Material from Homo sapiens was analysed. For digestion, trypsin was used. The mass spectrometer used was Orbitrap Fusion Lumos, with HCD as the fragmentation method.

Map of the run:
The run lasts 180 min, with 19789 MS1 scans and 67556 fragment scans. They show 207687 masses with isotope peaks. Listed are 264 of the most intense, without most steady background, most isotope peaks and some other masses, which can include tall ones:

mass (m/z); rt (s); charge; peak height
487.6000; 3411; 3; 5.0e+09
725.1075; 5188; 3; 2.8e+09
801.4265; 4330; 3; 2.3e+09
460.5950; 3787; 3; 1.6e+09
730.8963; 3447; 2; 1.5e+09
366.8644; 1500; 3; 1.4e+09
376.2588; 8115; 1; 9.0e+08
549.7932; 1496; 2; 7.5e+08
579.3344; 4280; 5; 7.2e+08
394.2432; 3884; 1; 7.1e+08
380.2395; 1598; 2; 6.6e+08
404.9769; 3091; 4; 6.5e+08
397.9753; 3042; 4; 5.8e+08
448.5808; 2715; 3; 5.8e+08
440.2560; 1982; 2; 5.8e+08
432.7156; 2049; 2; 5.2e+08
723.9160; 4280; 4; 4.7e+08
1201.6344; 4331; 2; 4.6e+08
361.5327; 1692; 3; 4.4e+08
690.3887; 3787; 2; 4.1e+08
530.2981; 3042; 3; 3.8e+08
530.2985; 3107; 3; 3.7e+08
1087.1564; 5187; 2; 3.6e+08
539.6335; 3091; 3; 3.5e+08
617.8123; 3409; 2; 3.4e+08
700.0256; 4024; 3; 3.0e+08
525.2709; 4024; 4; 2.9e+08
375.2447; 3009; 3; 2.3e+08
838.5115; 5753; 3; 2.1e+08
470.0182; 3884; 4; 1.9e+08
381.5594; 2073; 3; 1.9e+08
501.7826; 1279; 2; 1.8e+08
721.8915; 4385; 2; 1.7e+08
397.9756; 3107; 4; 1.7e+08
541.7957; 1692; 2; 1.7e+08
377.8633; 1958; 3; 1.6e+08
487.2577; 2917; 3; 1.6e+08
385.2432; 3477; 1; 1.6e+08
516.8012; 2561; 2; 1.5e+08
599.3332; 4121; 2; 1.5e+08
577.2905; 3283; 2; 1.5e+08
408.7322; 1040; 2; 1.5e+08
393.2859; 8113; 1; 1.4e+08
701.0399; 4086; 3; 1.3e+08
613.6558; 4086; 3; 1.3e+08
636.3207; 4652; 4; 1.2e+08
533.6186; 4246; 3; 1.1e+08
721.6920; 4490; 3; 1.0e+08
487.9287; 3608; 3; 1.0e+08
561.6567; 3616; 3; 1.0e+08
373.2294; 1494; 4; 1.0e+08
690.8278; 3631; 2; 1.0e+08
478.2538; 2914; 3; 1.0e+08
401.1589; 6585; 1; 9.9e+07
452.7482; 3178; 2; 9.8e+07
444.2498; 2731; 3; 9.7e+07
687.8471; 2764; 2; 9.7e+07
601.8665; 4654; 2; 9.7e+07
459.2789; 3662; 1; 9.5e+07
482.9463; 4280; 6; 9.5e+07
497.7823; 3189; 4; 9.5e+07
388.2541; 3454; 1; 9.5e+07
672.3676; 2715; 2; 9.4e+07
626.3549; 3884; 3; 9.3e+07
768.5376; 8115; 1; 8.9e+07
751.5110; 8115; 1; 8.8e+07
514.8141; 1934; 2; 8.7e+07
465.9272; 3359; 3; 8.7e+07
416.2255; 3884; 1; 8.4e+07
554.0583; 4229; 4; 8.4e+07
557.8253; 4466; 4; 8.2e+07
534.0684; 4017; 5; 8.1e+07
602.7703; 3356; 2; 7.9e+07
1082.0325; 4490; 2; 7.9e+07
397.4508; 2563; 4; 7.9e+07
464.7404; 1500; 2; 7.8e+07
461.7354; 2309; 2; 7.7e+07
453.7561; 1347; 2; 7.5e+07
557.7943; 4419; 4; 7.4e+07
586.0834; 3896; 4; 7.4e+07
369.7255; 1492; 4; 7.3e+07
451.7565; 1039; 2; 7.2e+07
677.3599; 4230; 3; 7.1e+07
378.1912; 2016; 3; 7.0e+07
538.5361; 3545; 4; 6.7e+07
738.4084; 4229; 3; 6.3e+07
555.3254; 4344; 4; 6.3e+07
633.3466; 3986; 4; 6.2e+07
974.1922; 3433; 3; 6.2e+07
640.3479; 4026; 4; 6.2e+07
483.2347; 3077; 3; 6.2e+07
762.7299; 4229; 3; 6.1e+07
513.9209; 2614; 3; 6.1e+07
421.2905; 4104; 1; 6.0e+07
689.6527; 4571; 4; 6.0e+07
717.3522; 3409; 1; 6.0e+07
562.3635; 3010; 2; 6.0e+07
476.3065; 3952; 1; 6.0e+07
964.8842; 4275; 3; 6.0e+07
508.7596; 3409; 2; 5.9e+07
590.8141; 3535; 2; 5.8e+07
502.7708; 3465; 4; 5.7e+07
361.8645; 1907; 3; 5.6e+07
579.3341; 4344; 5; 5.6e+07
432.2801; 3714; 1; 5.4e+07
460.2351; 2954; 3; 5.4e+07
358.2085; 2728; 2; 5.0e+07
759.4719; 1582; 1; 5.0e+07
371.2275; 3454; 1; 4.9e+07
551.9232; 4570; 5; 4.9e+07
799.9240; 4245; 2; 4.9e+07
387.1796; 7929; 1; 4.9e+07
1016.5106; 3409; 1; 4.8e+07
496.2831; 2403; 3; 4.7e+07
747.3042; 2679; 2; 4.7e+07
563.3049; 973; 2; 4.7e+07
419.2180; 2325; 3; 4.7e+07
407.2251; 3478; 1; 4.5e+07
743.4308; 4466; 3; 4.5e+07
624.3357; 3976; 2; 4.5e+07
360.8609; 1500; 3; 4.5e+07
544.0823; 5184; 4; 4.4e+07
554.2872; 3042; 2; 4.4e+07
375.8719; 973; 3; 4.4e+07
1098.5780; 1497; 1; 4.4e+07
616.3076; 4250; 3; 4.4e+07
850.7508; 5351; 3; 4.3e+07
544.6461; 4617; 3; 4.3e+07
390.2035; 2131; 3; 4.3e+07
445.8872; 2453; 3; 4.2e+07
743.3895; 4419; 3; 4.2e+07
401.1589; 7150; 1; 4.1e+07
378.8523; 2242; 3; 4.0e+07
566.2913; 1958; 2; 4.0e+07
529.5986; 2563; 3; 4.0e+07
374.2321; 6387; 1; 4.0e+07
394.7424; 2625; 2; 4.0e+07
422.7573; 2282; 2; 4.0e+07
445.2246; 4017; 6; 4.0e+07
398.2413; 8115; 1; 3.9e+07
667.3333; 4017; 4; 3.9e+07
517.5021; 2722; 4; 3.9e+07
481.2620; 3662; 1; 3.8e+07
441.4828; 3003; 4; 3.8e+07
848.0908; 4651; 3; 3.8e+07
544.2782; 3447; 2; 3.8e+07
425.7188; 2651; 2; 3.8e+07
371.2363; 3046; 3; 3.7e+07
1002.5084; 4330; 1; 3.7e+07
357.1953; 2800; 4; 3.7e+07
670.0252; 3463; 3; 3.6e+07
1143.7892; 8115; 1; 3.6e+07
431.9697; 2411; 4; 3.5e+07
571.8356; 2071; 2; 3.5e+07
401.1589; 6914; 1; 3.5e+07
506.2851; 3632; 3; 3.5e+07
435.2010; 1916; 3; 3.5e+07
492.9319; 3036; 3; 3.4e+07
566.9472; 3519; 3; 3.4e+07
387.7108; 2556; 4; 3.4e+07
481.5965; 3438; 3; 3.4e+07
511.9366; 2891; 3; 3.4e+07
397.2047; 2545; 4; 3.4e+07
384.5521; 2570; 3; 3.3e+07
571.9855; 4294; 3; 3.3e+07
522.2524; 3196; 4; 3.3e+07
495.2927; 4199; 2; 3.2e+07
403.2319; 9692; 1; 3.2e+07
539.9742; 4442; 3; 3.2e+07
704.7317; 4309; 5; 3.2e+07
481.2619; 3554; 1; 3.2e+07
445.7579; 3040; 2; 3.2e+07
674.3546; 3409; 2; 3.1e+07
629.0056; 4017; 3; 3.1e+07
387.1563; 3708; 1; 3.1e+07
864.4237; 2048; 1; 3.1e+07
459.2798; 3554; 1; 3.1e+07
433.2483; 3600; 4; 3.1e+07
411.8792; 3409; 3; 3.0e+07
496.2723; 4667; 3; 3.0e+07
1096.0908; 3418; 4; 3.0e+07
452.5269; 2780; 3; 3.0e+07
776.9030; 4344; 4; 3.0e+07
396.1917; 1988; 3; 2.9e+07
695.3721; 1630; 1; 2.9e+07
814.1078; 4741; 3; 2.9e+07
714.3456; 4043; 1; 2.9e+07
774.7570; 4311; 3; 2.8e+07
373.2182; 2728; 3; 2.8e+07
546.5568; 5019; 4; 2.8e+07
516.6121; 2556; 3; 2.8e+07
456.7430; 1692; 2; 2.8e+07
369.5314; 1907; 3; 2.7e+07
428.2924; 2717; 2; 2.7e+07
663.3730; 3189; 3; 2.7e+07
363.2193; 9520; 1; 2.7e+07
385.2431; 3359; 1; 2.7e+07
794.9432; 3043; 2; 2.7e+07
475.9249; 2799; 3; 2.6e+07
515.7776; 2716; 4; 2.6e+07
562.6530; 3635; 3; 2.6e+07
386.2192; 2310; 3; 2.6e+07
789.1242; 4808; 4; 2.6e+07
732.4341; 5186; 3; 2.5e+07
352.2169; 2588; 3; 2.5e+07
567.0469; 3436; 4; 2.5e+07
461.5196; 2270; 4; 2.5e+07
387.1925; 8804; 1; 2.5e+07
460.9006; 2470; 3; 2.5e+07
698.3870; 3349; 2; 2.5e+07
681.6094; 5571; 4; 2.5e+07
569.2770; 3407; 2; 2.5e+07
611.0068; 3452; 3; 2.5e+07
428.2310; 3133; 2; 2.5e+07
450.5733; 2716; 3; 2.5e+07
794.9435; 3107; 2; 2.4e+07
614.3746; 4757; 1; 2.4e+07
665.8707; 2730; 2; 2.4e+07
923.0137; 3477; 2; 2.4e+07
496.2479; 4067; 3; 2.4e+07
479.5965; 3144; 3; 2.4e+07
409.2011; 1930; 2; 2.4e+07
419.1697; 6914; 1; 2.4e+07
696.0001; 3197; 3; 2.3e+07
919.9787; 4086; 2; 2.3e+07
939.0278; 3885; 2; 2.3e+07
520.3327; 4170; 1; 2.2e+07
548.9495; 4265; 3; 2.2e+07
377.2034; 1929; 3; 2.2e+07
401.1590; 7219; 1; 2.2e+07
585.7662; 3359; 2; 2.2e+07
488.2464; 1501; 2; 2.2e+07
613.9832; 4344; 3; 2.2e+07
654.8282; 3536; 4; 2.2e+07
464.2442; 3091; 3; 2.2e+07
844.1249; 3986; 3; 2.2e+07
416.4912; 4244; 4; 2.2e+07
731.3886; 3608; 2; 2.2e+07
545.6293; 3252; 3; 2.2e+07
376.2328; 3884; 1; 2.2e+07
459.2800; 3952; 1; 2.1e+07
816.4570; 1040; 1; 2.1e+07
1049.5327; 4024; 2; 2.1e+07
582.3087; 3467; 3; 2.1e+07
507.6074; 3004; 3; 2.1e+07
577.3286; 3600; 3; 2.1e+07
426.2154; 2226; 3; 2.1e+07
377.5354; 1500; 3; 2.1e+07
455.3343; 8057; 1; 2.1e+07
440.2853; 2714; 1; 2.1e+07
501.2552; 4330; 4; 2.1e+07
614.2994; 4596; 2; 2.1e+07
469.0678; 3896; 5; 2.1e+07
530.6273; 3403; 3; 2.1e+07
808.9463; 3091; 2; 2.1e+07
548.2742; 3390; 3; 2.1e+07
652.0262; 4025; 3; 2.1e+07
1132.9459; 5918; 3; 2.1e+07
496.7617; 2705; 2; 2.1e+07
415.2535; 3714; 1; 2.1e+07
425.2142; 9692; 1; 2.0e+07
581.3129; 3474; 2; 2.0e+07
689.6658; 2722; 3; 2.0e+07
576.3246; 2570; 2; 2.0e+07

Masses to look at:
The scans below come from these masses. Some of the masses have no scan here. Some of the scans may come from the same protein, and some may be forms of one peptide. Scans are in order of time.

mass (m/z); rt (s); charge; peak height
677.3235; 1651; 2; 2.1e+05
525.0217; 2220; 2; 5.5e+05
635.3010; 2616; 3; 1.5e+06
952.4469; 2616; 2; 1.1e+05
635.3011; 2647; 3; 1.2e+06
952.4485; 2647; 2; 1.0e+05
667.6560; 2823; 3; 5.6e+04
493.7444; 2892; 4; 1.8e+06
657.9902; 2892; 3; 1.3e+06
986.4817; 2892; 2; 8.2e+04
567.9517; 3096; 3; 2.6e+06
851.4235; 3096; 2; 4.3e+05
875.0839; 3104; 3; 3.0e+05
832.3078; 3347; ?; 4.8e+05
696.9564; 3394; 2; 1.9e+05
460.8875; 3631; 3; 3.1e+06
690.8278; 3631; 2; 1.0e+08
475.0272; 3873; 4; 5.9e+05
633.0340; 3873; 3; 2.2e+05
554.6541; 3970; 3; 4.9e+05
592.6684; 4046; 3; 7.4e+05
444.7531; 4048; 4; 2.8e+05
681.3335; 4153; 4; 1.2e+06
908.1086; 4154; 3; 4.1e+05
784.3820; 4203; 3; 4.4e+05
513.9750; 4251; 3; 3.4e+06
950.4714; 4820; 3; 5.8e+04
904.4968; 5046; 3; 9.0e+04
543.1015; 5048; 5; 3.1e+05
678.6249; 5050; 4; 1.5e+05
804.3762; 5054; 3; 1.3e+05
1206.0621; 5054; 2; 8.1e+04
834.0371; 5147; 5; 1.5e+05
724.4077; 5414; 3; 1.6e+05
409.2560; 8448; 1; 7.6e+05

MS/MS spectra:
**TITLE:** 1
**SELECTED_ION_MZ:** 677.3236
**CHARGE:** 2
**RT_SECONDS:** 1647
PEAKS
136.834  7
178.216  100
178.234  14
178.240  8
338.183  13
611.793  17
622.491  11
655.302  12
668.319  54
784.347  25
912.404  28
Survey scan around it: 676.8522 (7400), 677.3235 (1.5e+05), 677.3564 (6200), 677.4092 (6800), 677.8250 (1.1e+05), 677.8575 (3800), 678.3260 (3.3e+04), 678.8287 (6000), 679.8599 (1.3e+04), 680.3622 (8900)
Matched peaks: 338.183 is y2 | 655.302 is y5 | 668.319 is prec-H2O^2+ | 784.347 is y6 | 912.404 is y7
Best hit: QAK(+114.04)QESTEYR
Assignment confidence: fairly confident, 90%

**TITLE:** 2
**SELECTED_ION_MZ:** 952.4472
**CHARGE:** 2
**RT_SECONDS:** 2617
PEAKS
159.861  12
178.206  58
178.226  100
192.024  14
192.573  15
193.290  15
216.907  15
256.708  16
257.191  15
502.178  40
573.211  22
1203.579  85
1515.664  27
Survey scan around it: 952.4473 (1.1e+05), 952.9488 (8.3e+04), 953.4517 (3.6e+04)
Matched peaks: 502.178 is b4 | 573.211 is b5 | 1203.579 is y10 | 1515.664 is b14
Best hit: (+42.01)-SDQEAKPSTEDLGDK(+114.04)K
Assignment confidence: fairly confident, 85%
Alternatives: (+42.01)-SDQEAKPSTEDLGDKK(+114.04) (doubtful, 5%)

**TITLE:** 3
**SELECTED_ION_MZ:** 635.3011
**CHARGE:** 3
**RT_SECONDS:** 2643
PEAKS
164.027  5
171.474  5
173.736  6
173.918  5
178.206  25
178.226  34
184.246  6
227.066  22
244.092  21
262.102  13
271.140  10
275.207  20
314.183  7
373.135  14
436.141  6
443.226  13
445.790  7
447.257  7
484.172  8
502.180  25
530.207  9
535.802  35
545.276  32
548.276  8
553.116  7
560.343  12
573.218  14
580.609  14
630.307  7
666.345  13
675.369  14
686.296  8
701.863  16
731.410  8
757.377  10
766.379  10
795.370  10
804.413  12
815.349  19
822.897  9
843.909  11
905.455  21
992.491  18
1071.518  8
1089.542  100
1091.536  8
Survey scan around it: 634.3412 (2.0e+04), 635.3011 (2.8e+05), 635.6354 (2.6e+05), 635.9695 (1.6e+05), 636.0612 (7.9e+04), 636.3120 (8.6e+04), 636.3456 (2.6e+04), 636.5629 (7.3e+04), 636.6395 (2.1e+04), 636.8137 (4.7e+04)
Matched peaks: 227.066 is b2-H2O | 244.092 is DQ internal | 275.207 is y2 | 314.183 is AK(+114.04) internal | 373.135 is b3 | 443.226 is EAK(+114.04) internal | 447.257 is y4 | 484.172 is b4-H2O | 502.180 is b4 | 530.207 is PSTED internal | 545.276 is y10^2+ | 560.343 is y5 | 573.218 is b5 | 666.345 is y11^2+ | 675.369 is y6 | 701.863 is y12^2+ | 757.377 is y13-H2O^2+ | 766.379 is y13^2+ | 804.413 is y7 | 815.349 is b6 | 905.455 is y8 | 992.491 is y9 | 1071.518 is y10-H2O | 1089.542 is y10
Best hit: (+42.01)-SDQEAK(+114.04)PSTEDLGDKK
Assignment confidence: confident, 99%

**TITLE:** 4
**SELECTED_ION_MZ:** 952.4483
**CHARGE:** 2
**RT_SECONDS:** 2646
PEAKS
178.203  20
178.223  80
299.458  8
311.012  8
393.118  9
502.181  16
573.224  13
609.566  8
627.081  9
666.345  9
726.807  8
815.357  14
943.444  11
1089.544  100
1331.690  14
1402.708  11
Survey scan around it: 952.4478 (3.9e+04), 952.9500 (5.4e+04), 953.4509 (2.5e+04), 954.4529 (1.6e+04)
The same neutral mass as scan 3, at another charge and at about the same time. Recurring here: that scan's b4, b5, b6, y10 and y11^2+.
Matched peaks: 502.181 is b4 | 573.224 is b5 | 666.345 is y11^2+ | 815.357 is b6 | 943.444 is prec-H2O^2+ | 1089.544 is y10 | 1331.690 is y11 | 1402.708 is y12
Best hit: (+42.01)-SDQEAK(+114.04)PSTEDLGDKK
Assignment confidence: tentative, 60%
Alternatives: another sequence or form (tentative, 40%)

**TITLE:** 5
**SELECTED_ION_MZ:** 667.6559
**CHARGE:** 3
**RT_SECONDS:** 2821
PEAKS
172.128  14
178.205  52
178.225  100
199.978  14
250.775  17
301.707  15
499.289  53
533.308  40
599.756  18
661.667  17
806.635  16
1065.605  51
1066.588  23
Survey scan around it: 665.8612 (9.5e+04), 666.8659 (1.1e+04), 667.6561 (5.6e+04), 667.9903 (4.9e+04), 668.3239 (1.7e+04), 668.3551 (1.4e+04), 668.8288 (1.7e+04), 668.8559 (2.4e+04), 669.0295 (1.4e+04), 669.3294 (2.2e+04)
Matched peaks: 499.289 is y5 | 533.308 is y9^2+ | 1065.605 is y9
Best hit: C(+57.02)TVC(+57.02)NEATPIK(+114.04)NPPTGK
Assignment confidence: tentative, 60%
Alternatives: another sequence or form (tentative, 40%)

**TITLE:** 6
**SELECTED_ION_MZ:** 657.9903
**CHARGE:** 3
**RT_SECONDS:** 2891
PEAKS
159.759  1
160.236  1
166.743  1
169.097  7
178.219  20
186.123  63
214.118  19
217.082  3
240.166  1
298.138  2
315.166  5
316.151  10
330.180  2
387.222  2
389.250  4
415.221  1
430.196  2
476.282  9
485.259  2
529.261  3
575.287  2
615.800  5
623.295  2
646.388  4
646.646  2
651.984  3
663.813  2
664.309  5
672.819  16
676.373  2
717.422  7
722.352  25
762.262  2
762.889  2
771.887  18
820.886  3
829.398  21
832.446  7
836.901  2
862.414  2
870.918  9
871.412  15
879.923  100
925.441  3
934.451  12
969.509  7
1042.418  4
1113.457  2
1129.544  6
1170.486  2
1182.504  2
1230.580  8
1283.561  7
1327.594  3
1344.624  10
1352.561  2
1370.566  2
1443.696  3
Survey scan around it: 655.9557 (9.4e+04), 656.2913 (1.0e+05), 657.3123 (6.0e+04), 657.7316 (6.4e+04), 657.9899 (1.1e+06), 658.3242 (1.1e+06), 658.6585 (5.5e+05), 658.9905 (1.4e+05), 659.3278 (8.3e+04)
Matched peaks: 186.123 is a2 | 214.118 is b2 | 217.082 is TD internal | 298.138 is b3-NH3 | 315.166 is b3 | 316.151 is VTD internal | 389.250 is y2 | 415.221 is VTDV internal | 430.196 is b4 | 476.282 is y3 | 485.259 is y8^2+ | 529.261 is b5 | 615.800 is y10^2+ | 646.388 is y5 | 651.984 is prec-H2O^3+ | 663.813 is y11-H2O^2+ | 664.309 is y11-NH3^2+ | 672.819 is y11^2+ | 717.422 is y6 | 722.352 is y12^2+ | 762.889 is y13-H2O^2+ | 771.887 is y13^2+ | 820.886 is y14-NH3^2+ | 829.398 is y14^2+ | 832.446 is y7 | 870.918 is y15-H2O^2+ | 871.412 is y15-NH3^2+ | 879.923 is y15^2+ | 969.509 is y8 | 1129.544 is y9 | 1230.580 is y10 | 1327.594 is y11-NH3 | 1344.624 is y11 | 1443.696 is y12
Best hit: NVTDVVNTC(+57.02)HDAGISK(+114.04)K
Assignment confidence: fairly confident, 95%

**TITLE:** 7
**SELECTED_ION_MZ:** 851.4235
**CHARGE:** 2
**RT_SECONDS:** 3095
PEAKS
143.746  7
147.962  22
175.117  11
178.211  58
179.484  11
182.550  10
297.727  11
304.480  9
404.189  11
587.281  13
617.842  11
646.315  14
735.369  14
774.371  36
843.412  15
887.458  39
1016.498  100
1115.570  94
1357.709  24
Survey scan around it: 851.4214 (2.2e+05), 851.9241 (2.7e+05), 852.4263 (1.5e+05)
Matched peaks: 175.117 is y1 | 404.189 is y3 | 587.281 is b4 | 646.315 is y5 | 735.369 is y11-NH3^2+ | 774.371 is y6 | 887.458 is y7 | 1016.498 is y8 | 1115.570 is y9 | 1357.709 is y10
Best hit: TNEK(+114.04)VELQELNDR
Assignment confidence: confident, 99%

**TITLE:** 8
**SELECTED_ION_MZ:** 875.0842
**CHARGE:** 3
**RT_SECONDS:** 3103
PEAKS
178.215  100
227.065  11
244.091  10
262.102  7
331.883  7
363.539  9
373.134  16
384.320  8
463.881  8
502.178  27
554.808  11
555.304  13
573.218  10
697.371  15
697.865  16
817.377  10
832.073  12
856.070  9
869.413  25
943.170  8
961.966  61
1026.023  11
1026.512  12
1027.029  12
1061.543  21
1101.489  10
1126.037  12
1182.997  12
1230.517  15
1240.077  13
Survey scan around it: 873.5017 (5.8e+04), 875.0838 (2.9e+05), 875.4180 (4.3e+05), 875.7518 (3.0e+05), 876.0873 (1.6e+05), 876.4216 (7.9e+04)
Matched peaks: 227.065 is b2-H2O | 373.134 is b3 | 502.178 is b4 | 554.808 is y8^2+ | 573.218 is b5 | 697.371 is y11^2+ | 832.073 is y21^3+ | 869.413 is prec-NH3^3+ | 961.966 is y16^2+ | 1026.023 is y17^2+ | 1061.543 is y18^2+ | 1230.517 is b11
Best hit: (+42.01)-SDQEAKPSTEDLGDK(+114.04)KEGEYIK
Assignment confidence: tentative, 45%
Alternatives: (+42.01)-SDQEAKPSTEDLGDKK(+114.04)EGEYIK (tentative, 40%); another sequence or form (doubtful, 15%)

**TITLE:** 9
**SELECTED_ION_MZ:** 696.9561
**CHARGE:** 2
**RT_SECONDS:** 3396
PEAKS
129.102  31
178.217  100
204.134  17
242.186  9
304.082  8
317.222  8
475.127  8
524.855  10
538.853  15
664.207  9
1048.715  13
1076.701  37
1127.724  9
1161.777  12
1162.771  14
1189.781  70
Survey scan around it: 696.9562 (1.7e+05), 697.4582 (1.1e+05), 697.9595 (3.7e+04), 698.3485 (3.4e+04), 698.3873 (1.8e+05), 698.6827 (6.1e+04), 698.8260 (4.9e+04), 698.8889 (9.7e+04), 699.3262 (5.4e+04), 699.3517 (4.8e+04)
Matched peaks: 204.134 is y2 | 317.222 is y3 | 538.853 is b9^2+ | 1076.701 is b9 | 1189.781 is b10
Best hit: AIK(+114.04)LRPIAVIKG
Assignment confidence: tentative, 60%
Alternatives: another sequence or form (tentative, 40%)

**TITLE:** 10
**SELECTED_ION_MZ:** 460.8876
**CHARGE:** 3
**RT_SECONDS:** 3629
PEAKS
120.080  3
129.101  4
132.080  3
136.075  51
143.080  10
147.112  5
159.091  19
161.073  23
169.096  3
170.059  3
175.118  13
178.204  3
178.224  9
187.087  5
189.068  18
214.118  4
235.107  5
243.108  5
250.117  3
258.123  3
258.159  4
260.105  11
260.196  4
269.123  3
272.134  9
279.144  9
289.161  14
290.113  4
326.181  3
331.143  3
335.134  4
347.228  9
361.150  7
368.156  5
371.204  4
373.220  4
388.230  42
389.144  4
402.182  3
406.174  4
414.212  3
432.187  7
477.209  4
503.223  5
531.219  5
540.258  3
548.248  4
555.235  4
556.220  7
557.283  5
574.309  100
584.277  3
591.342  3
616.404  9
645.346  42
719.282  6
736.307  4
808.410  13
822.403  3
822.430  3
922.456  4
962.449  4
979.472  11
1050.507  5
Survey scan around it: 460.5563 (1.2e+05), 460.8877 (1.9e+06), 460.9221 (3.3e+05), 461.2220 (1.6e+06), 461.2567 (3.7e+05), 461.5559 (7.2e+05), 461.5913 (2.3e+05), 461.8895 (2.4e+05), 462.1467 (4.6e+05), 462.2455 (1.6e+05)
Matched peaks: 136.075 is Imm-Y | 143.080 is AA internal | 159.091 is Imm-W | 161.073 is a2 | 175.118 is y1 | 189.068 is b2 | 214.118 is VN internal | 235.107 is YA internal | 243.108 is AGN internal | 258.123 is AW internal | 260.105 is b3 | 272.134 is y2-NH3 | 279.144 is y4-NH3^2+ | 289.161 is y2 | 331.143 is b4 | 335.134 is GNY internal | 371.204 is y3-NH3 | 388.230 is y3 | 402.182 is b5 | 406.174 is AGNY internal | 555.235 is b7-H2O | 556.220 is b7-NH3 | 557.283 is y4-NH3 | 574.309 is y4 | 645.346 is y5 | 719.282 is b8-NH3 | 736.307 is b8 | 808.410 is y6 | 922.456 is y7 | 962.449 is y8-NH3 | 979.472 is y8 | 1050.507 is y9
Best hit: GMAAAGNYAWVNR
Assignment confidence: confident, 99%

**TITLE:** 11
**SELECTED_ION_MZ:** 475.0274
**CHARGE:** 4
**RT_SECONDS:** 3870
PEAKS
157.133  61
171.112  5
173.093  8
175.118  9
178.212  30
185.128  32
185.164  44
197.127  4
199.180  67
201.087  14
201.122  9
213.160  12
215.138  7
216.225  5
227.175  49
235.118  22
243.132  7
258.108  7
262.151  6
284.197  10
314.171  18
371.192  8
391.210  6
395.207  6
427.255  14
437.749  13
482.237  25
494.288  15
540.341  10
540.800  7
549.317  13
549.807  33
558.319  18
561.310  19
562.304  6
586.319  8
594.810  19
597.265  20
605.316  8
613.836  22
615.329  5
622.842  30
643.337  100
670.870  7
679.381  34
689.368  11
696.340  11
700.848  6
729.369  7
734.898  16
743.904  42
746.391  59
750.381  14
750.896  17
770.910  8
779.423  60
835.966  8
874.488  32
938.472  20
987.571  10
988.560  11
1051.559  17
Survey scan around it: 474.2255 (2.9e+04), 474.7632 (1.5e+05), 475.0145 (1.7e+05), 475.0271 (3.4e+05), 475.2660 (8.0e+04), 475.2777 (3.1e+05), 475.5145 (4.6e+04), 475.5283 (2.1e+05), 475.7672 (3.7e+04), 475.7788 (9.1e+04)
Matched peaks: 157.133 is LA-CO internal | 173.093 is AE-CO internal | 175.118 is y1 | 185.128 is LA internal | 199.180 is a2 | 201.087 is AE internal | 215.138 is EL-CO internal | 227.175 is b2 | 243.132 is EL internal | 258.108 is EQ internal | 262.151 is y2 | 314.171 is LAE internal | 371.192 is LEQ internal | 427.255 is LLAE internal | 437.749 is y7^2+ | 494.288 is y8^2+ | 540.341 is b5 | 549.317 is y9-H2O^2+ | 549.807 is y9-NH3^2+ | 558.319 is y9^2+ | 561.310 is y4 | 613.836 is y10-H2O^2+ | 622.842 is y10^2+ | 670.870 is y11-NH3^2+ | 679.381 is y11^2+ | 689.368 is y5 | 729.369 is y6-NH3 | 734.898 is y12-H2O^2+ | 743.904 is y12^2+ | 746.391 is y6 | 770.910 is y13-NH3^2+ | 779.423 is y13^2+ | 835.966 is y14^2+ | 874.488 is y7 | 987.571 is y8
Best hit: ILLAELEQLKGQGK(+114.04)SR
Assignment confidence: confident, 99%

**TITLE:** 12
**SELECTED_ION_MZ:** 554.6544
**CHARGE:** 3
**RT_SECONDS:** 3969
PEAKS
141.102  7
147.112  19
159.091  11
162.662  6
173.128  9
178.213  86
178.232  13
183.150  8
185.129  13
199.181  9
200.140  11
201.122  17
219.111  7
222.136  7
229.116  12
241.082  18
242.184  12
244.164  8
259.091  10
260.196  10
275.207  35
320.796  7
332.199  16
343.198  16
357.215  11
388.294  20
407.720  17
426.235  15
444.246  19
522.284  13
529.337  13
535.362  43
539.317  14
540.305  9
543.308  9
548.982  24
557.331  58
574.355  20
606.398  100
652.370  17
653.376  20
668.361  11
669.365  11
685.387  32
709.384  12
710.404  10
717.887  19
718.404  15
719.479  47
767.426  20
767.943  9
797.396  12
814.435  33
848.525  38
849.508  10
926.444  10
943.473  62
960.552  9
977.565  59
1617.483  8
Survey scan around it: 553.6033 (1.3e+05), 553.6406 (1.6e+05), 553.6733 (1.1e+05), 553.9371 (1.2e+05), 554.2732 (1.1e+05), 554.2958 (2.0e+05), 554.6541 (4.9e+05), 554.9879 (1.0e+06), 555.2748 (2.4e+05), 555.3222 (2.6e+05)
Matched peaks: 147.112 is y1 | 173.128 is SL-CO internal | 185.129 is IA internal | 201.122 is SL internal | 219.111 is AF internal | 241.082 is EE-H2O internal | 242.184 is LK internal | 259.091 is EE internal | 275.207 is y2 | 332.199 is IAF internal | 343.198 is b6^2+ | 357.215 is b3 | 388.294 is y3 | 407.720 is b7^2+ | 426.235 is b4-H2O | 444.246 is b4 | 529.337 is a5 | 535.362 is y4 | 539.317 is b5-H2O | 540.305 is b5-NH3 | 548.982 is prec-NH3^3+ | 557.331 is b5 | 606.398 is y5 | 653.376 is y11^2+ | 668.361 is b6-NH3 | 685.387 is b6 | 709.384 is y12-NH3^2+ | 717.887 is y12^2+ | 719.479 is y6 | 767.426 is y13^2+ | 797.396 is b7-NH3 | 814.435 is b7 | 848.525 is y7 | 926.444 is b8-NH3 | 943.473 is b8 | 960.552 is y8-NH3 | 977.565 is y8
Best hit: KVESLQEEIAFLKK
Assignment confidence: confident, 99%

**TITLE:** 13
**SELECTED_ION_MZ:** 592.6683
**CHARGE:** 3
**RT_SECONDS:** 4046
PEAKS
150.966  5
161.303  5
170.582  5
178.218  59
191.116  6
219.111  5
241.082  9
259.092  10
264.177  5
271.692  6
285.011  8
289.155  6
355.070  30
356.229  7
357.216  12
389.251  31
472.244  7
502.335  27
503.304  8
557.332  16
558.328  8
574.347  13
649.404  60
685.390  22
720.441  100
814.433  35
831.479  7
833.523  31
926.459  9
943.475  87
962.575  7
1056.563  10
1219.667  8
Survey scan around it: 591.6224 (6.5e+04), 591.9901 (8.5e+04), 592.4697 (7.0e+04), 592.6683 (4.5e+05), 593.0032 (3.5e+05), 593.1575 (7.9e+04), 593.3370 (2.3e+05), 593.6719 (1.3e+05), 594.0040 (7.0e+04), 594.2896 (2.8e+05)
Relative to scan 12, this peptide measures about 114.04 Da heavier. The peaks in common include scan 12's b3, b5, b6, b7 and b8. Shifted by that mass: scan 12's y2 to 389.251, y3 to 502.335, y4 to 649.404, y5 to 720.441, y6 to 833.523.
Matched peaks: 219.111 is AF internal | 241.082 is EE-H2O internal | 259.092 is EE internal | 356.229 is LK(+114.04) internal | 357.216 is b3 | 389.251 is y2 | 472.244 is b8^2+ | 502.335 is y3 | 557.332 is b5 | 649.404 is y4 | 685.390 is b6 | 720.441 is y5 | 814.433 is b7 | 833.523 is y6 | 926.459 is b8-NH3 | 943.475 is b8 | 962.575 is y7 | 1056.563 is b9 | 1219.667 is y9
Best hit: KVESLQEEIAFLK(+114.04)K
Assignment confidence: fairly confident, 95%

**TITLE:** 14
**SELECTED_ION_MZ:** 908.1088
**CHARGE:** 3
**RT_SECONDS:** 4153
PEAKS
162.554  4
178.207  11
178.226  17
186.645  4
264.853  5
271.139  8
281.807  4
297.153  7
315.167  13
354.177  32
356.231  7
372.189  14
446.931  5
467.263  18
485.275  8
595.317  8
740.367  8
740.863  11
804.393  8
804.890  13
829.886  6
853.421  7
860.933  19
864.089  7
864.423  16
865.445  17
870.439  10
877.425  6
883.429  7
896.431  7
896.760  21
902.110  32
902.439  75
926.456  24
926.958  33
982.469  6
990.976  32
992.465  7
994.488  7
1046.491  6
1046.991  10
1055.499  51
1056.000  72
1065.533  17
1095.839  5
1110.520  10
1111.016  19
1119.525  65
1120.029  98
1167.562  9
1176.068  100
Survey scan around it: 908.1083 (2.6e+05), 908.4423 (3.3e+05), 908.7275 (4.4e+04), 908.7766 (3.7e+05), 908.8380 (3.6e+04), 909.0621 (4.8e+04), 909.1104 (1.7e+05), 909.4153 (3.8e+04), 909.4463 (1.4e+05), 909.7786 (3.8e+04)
Matched peaks: 354.177 is b2-H2O | 356.231 is K(+114.04)L internal | 372.189 is b2 | 467.263 is b3-H2O | 485.275 is b3 | 595.317 is b4-H2O | 740.367 is y12^2+ | 740.863 is y12^2+ 13C | 804.393 is y13^2+ | 804.890 is y13^2+ 13C | 860.933 is y14^2+ | 865.445 is y7 | 902.110 is prec-H2O^3+ | 902.439 is prec-NH3^3+ | 926.456 is y15^2+ | 926.958 is y15^2+ 13C | 982.469 is y16-NH3^2+ | 990.976 is y16^2+ | 994.488 is y8 | 1046.491 is y17-H2O^2+ | 1046.991 is y17-NH3^2+ | 1055.499 is y17^2+ | 1056.000 is y17^2+ 13C | 1065.533 is y9 | 1110.520 is y18-H2O^2+ | 1111.016 is y18-NH3^2+ | 1119.525 is y18^2+ | 1120.029 is y18^2+ 13C | 1167.562 is y19-NH3^2+ | 1176.068 is y19^2+
Best hit: EK(+114.04)LQEEMLQREEAENTLQSFR
Assignment confidence: confident, 99%

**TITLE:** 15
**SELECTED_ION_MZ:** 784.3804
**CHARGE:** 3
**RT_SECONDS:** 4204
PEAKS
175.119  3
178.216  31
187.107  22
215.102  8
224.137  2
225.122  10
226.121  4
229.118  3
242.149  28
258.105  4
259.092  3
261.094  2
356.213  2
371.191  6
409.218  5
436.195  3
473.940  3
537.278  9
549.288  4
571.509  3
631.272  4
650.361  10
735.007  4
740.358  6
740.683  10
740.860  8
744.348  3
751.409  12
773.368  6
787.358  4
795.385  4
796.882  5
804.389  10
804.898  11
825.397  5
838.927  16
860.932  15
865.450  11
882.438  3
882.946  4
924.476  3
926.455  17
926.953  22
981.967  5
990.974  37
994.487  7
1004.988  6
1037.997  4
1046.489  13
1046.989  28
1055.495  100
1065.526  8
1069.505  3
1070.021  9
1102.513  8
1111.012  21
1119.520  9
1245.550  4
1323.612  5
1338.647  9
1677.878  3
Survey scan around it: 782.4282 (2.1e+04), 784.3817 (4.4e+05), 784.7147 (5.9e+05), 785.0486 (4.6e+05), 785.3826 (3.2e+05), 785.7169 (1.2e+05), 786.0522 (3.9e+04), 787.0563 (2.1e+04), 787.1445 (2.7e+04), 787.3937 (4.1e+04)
Compared with scan 14, the neutral mass is about 371.19 Da lighter. Shared peaks include that scan's y9, y12^2+, y13^2+, y14^2+, y15^2+, y16^2+, y17^2+ and y18^2+.
Matched peaks: 175.119 is y1 | 224.137 is b2-H2O | 225.122 is b2-NH3 | 242.149 is b2 | 258.105 is QE internal | 259.092 is EE internal | 371.191 is b3 | 409.218 is y3 | 537.278 is y4 | 631.272 is b5 | 650.361 is y5 | 740.358 is y12^2+ | 740.860 is y12^2+ 13C | 744.348 is b6 | 751.409 is y6 | 795.385 is y13-H2O^2+ | 804.389 is y13^2+ | 804.898 is y13^2+ 13C | 860.932 is y14^2+ | 865.450 is y7 | 926.455 is y15^2+ | 926.953 is y15^2+ 13C | 981.967 is y16-H2O^2+ | 990.974 is y16^2+ | 994.487 is y8 | 1046.489 is y17-H2O^2+ | 1046.989 is y17-NH3^2+ | 1055.495 is y17^2+ | 1065.526 is y9 | 1111.012 is y18-NH3^2+ | 1119.520 is y18^2+ | 1323.612 is y11
Best hit: LQEEMLQREEAENTLQSFR
Assignment confidence: confident, 99%

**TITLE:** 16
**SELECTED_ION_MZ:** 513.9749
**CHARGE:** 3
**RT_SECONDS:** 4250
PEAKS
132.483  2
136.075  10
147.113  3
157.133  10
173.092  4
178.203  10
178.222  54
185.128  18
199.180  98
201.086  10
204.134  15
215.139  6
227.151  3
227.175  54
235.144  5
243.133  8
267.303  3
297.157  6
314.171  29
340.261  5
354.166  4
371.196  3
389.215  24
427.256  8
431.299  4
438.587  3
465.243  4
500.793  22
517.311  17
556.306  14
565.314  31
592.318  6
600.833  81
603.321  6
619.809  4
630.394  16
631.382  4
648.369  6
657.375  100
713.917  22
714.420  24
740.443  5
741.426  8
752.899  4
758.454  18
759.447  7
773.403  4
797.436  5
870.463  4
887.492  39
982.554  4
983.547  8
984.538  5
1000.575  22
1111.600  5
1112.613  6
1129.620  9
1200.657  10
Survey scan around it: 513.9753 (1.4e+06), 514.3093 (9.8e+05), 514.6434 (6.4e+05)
Relative to scan 11, the neutral mass is about 357.18 Da lighter. Shared peaks include that scan's b2. Shifted by that mass, divided by the ion's charge: that scan's y4 to 204.134 (y2 here), y6 to 389.215 (y4 here), y7 to 517.311 (y5 here), y8 to 630.394 (y6 here), y11^2+ to 500.793 (y9^2+ here).
Matched peaks: 147.113 is y1 | 157.133 is LA-CO internal | 173.092 is AE-CO internal | 185.128 is LA internal | 199.180 is a2 | 201.086 is AE internal | 204.134 is y2 | 215.139 is EL-CO internal | 227.175 is b2 | 243.133 is EL internal | 314.171 is LAE internal | 340.261 is b3 | 371.196 is LEQ internal | 389.215 is y4 | 427.256 is LLAE internal | 438.587 is y12^3+ | 500.793 is y9^2+ | 517.311 is y5 | 556.306 is y10-H2O^2+ | 565.314 is y10^2+ | 592.318 is y11-NH3^2+ | 600.833 is y11^2+ | 630.394 is y6 | 648.369 is y12-H2O^2+ | 657.375 is y12^2+ | 713.917 is y13^2+ | 714.420 is y13^2+ 13C | 741.426 is y7-NH3 | 758.454 is y7 | 870.463 is y8-NH3 | 887.492 is y8 | 983.547 is y9-NH3 | 1000.575 is y9 | 1111.600 is y10-H2O | 1112.613 is y10-H2O 13C | 1129.620 is y10 | 1200.657 is y11
Best hit: ILLAELEQLKGQGK
Assignment confidence: confident, 99%

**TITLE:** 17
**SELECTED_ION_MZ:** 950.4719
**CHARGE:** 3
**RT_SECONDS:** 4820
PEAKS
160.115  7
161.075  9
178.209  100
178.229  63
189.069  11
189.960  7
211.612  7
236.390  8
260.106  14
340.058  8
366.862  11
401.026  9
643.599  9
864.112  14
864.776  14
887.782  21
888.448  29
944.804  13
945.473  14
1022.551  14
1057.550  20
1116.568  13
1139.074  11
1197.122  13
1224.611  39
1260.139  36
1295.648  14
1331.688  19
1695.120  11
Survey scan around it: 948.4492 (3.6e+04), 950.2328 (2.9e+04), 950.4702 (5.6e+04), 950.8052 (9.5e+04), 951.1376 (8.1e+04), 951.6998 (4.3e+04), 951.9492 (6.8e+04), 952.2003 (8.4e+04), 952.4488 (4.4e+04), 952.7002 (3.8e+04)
Matched peaks: 161.075 is a2 | 189.069 is b2 | 260.106 is b3 | 887.782 is y24^3+ | 944.804 is prec-NH3^3+ | 1057.550 is y18^2+ | 1139.074 is y19^2+ | 1224.611 is y21^2+ | 1260.139 is y22^2+ | 1295.648 is y23^2+
Best hit: GMAAAGNYAWVNRSSMTFLTRQAFAK
Assignment confidence: tentative, 60%
Alternatives: another sequence or form (tentative, 40%)

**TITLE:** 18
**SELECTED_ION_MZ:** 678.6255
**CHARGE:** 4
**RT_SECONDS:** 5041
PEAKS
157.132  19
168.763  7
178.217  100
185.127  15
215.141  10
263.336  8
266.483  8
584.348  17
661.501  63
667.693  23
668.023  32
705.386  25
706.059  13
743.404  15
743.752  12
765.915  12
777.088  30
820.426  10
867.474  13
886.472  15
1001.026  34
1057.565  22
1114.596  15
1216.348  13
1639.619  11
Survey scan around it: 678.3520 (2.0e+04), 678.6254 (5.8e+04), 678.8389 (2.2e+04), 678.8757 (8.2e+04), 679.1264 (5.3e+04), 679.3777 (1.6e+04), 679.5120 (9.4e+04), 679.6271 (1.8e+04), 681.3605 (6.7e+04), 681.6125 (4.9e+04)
Matched peaks: 157.132 is a2 | 185.127 is b2 | 584.348 is y5 | 667.693 is y17^3+ | 668.023 is y17^3+ 13C | 705.386 is y18^3+ | 886.472 is y14^2+ | 1001.026 is y17^2+ | 1057.565 is y18^2+
Best hit: IAAQTLLGTAK(+114.04)MLLHEGQHPAQLR
Assignment confidence: tentative, 60%
Alternatives: another sequence or form (tentative, 40%)

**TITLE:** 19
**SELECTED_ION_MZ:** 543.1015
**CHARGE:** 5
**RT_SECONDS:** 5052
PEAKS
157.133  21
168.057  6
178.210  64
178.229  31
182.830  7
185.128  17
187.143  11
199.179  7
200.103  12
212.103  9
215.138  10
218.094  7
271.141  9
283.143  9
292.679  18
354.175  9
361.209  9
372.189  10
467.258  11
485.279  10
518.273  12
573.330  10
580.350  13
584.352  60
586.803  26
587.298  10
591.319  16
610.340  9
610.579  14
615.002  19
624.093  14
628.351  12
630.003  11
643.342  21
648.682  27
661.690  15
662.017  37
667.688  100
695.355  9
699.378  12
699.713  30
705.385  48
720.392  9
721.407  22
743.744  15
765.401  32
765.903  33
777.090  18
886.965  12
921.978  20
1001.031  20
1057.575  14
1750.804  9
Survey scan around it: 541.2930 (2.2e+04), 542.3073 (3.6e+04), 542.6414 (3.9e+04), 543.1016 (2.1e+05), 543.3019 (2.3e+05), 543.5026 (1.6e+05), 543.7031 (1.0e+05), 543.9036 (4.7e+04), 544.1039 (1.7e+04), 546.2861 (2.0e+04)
Matched peaks: 157.133 is a2 | 185.128 is b2 | 187.143 is TL-CO internal | 200.103 is AQ internal | 215.138 is TL internal | 271.141 is AAQ internal | 292.679 is y5^2+ | 361.209 is y6^2+ | 372.189 is AAQT internal | 467.258 is b5-H2O | 485.279 is b5 | 518.273 is y9^2+ | 580.350 is b6-H2O | 584.352 is y5 | 586.803 is y10^2+ | 591.319 is y14^3+ | 615.002 is y15^3+ | 643.342 is y11^2+ | 648.682 is y16^3+ | 667.688 is y17^3+ | 705.385 is y18^3+ | 721.407 is y6 | 765.401 is y13^2+ | 765.903 is y13^2+ 13C | 921.978 is y15^2+ | 1001.031 is y17^2+ | 1057.575 is y18^2+
Best hit: IAAQTLLGTAK(+114.04)MLLHEGQHPAQLR
Assignment confidence: confident, 99%

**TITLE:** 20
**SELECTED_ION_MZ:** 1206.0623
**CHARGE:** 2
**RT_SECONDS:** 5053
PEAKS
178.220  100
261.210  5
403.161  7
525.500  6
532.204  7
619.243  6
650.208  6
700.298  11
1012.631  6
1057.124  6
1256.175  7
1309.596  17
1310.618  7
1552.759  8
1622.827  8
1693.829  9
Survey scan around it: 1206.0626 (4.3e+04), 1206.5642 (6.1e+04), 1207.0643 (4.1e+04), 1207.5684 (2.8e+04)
Matched peaks: 403.161 is b3 | 532.204 is b4 | 619.243 is b5 | 700.298 is b6-H2O | 1309.596 is y10 | 1693.829 is y13
Best hit: (-17.03)-QQYESVAAK(+114.04)NLQEAEEWYK
Assignment confidence: fairly confident, 90%

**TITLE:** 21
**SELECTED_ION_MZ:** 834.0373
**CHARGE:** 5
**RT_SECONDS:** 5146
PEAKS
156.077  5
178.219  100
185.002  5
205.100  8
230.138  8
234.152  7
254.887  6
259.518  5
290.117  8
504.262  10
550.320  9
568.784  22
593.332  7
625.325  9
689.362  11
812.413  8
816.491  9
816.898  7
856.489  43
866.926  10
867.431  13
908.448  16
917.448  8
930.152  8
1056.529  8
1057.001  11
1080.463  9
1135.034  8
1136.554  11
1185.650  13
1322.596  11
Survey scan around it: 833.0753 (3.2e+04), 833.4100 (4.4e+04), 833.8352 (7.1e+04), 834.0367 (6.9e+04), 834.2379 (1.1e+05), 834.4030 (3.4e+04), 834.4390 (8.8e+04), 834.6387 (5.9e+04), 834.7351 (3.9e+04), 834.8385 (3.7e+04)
Matched peaks: 504.262 is b8^2+ | 568.784 is b9^2+ | 593.332 is y10^2+ | 625.325 is b10^2+ | 689.362 is b11^2+ | 856.489 is y8 | 930.152 is y24^3+ | 1136.554 is b9 | 1185.650 is y10
Best hit: KLHEEEIQELQAQIQEQHVQIDVDVSK(+114.04)PDLTAALR picked at isotope +1
Assignment confidence: tentative, 60%
Alternatives: another sequence or form (tentative, 40%)

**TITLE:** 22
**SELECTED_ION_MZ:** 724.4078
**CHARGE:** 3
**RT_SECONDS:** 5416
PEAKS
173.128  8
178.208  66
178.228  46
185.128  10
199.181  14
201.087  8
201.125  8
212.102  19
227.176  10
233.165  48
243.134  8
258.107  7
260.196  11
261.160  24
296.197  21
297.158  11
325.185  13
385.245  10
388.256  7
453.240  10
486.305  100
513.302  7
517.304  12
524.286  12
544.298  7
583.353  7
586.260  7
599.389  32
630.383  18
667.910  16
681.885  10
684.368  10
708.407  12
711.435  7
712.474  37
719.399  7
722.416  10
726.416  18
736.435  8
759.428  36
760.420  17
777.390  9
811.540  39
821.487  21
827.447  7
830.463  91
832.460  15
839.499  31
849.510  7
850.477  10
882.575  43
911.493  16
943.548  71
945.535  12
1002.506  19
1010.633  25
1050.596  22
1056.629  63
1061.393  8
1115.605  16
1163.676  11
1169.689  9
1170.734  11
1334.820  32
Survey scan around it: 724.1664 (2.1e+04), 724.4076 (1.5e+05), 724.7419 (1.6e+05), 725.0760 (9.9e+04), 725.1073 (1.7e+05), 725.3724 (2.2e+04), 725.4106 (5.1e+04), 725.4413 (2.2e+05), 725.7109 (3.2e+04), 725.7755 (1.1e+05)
Matched peaks: 233.165 is a2 | 260.196 is y2 | 261.160 is b2 | 388.256 is y3 | 517.304 is y4 | 583.353 is NK(+114.04)IL internal | 630.383 is y5 | 759.428 is y6 | 830.463 is y7 | 943.548 is y8 | 1002.506 is b7 | 1056.629 is y9
Best hit: FLEQQNK(+114.04)ILLAELEQLK
Assignment confidence: confident, 99%

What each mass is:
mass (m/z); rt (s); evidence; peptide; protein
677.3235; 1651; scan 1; QAK(+114.04)QESTEYR; VIM
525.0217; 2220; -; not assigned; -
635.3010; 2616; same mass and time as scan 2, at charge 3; (+42.01)-SDQEAKPSTEDLGDK(+114.04)K (site uncertain); SUMO1
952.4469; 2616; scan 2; (+42.01)-SDQEAKPSTEDLGDK(+114.04)K (site uncertain); SUMO1
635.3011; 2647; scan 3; (+42.01)-SDQEAK(+114.04)PSTEDLGDKK; SUMO1
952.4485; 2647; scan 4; (+42.01)-SDQEAK(+114.04)PSTEDLGDKK (uncertain); SUMO1, if the peptide is right
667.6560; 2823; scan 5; C(+57.02)TVC(+57.02)NEATPIK(+114.04)NPPTGK (uncertain); PIP4P2, if the peptide is right
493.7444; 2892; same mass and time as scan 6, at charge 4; NVTDVVNTC(+57.02)HDAGISK(+114.04)K; RTCB
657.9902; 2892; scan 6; NVTDVVNTC(+57.02)HDAGISK(+114.04)K; RTCB
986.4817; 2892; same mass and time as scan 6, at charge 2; NVTDVVNTC(+57.02)HDAGISK(+114.04)K; RTCB
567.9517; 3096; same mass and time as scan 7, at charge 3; TNEK(+114.04)VELQELNDR; VIM (or a close relative)
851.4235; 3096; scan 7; TNEK(+114.04)VELQELNDR; VIM (or a close relative)
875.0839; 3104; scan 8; (+42.01)-SDQEAKPSTEDLGDK(+114.04)KEGEYIK (site uncertain); SUMO1
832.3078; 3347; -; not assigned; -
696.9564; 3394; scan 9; AIK(+114.04)LRPIAVIKG (uncertain); RTCB, if the peptide is right
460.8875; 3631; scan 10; GMAAAGNYAWVNR; RTCB
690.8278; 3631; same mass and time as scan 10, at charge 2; GMAAAGNYAWVNR; RTCB
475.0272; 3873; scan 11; ILLAELEQLKGQGK(+114.04)SR; VIM
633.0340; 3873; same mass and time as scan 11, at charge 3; ILLAELEQLKGQGK(+114.04)SR; VIM
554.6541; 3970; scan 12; KVESLQEEIAFLKK; VIM
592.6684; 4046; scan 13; KVESLQEEIAFLK(+114.04)K; VIM
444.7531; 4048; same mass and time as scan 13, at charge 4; KVESLQEEIAFLK(+114.04)K; VIM
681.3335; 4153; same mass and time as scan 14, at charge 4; EK(+114.04)LQEEMLQREEAENTLQSFR; VIM
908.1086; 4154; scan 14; EK(+114.04)LQEEMLQREEAENTLQSFR; VIM
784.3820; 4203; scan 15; LQEEMLQREEAENTLQSFR; VIM
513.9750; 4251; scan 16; ILLAELEQLKGQGK; VIM
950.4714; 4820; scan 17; GMAAAGNYAWVNRSSMTFLTRQAFAK (uncertain); RTCB, if the peptide is right
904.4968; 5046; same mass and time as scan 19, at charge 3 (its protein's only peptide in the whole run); IAAQTLLGTAK(+114.04)MLLHEGQHPAQLR; PYCR3 (rests on one peptide)
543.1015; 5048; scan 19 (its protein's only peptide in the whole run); IAAQTLLGTAK(+114.04)MLLHEGQHPAQLR; PYCR3 (rests on one peptide)
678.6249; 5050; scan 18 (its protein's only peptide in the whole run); IAAQTLLGTAK(+114.04)MLLHEGQHPAQLR (uncertain); PYCR3, if the peptide is right (rests on one peptide)
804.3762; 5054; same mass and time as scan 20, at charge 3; (-17.03)-QQYESVAAK(+114.04)NLQEAEEWYK; VIM
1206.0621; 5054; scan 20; (-17.03)-QQYESVAAK(+114.04)NLQEAEEWYK; VIM
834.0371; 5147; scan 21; KLHEEEIQELQAQIQEQHVQIDVDVSK(+114.04)PDLTAALR picked at isotope +1 (uncertain); VIM, if the peptide is right
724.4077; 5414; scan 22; FLEQQNK(+114.04)ILLAELEQLK; VIM
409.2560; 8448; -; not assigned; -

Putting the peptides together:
- Scans 1, 7, 11, 12, 13, 14, 15, 16, 20 and 22: 9 peptides of Vimentin (VIM, P08670). These scans cover residues 101-113, 123-145, 187-207, 223-236, 274-292 and 311-320 of its 466 residues. 1 of the peptides could also come from a close relative. Scan 21 may belong here too.
- Scans 2, 3 and 8: 2 peptides of Small ubiquitin-related modifier 1 (SUMO1, P63165). These scans cover residues 2-23 of its 101 residues. Scan 4 may belong here too.
- Scans 6 and 10: 2 peptides of RNA-splicing ligase RtcB homolog (RTCB, Q9Y3I0). These scans cover residues 309-321 and 477-493 of its 505 residues. Scans 9 and 17 may belong here too.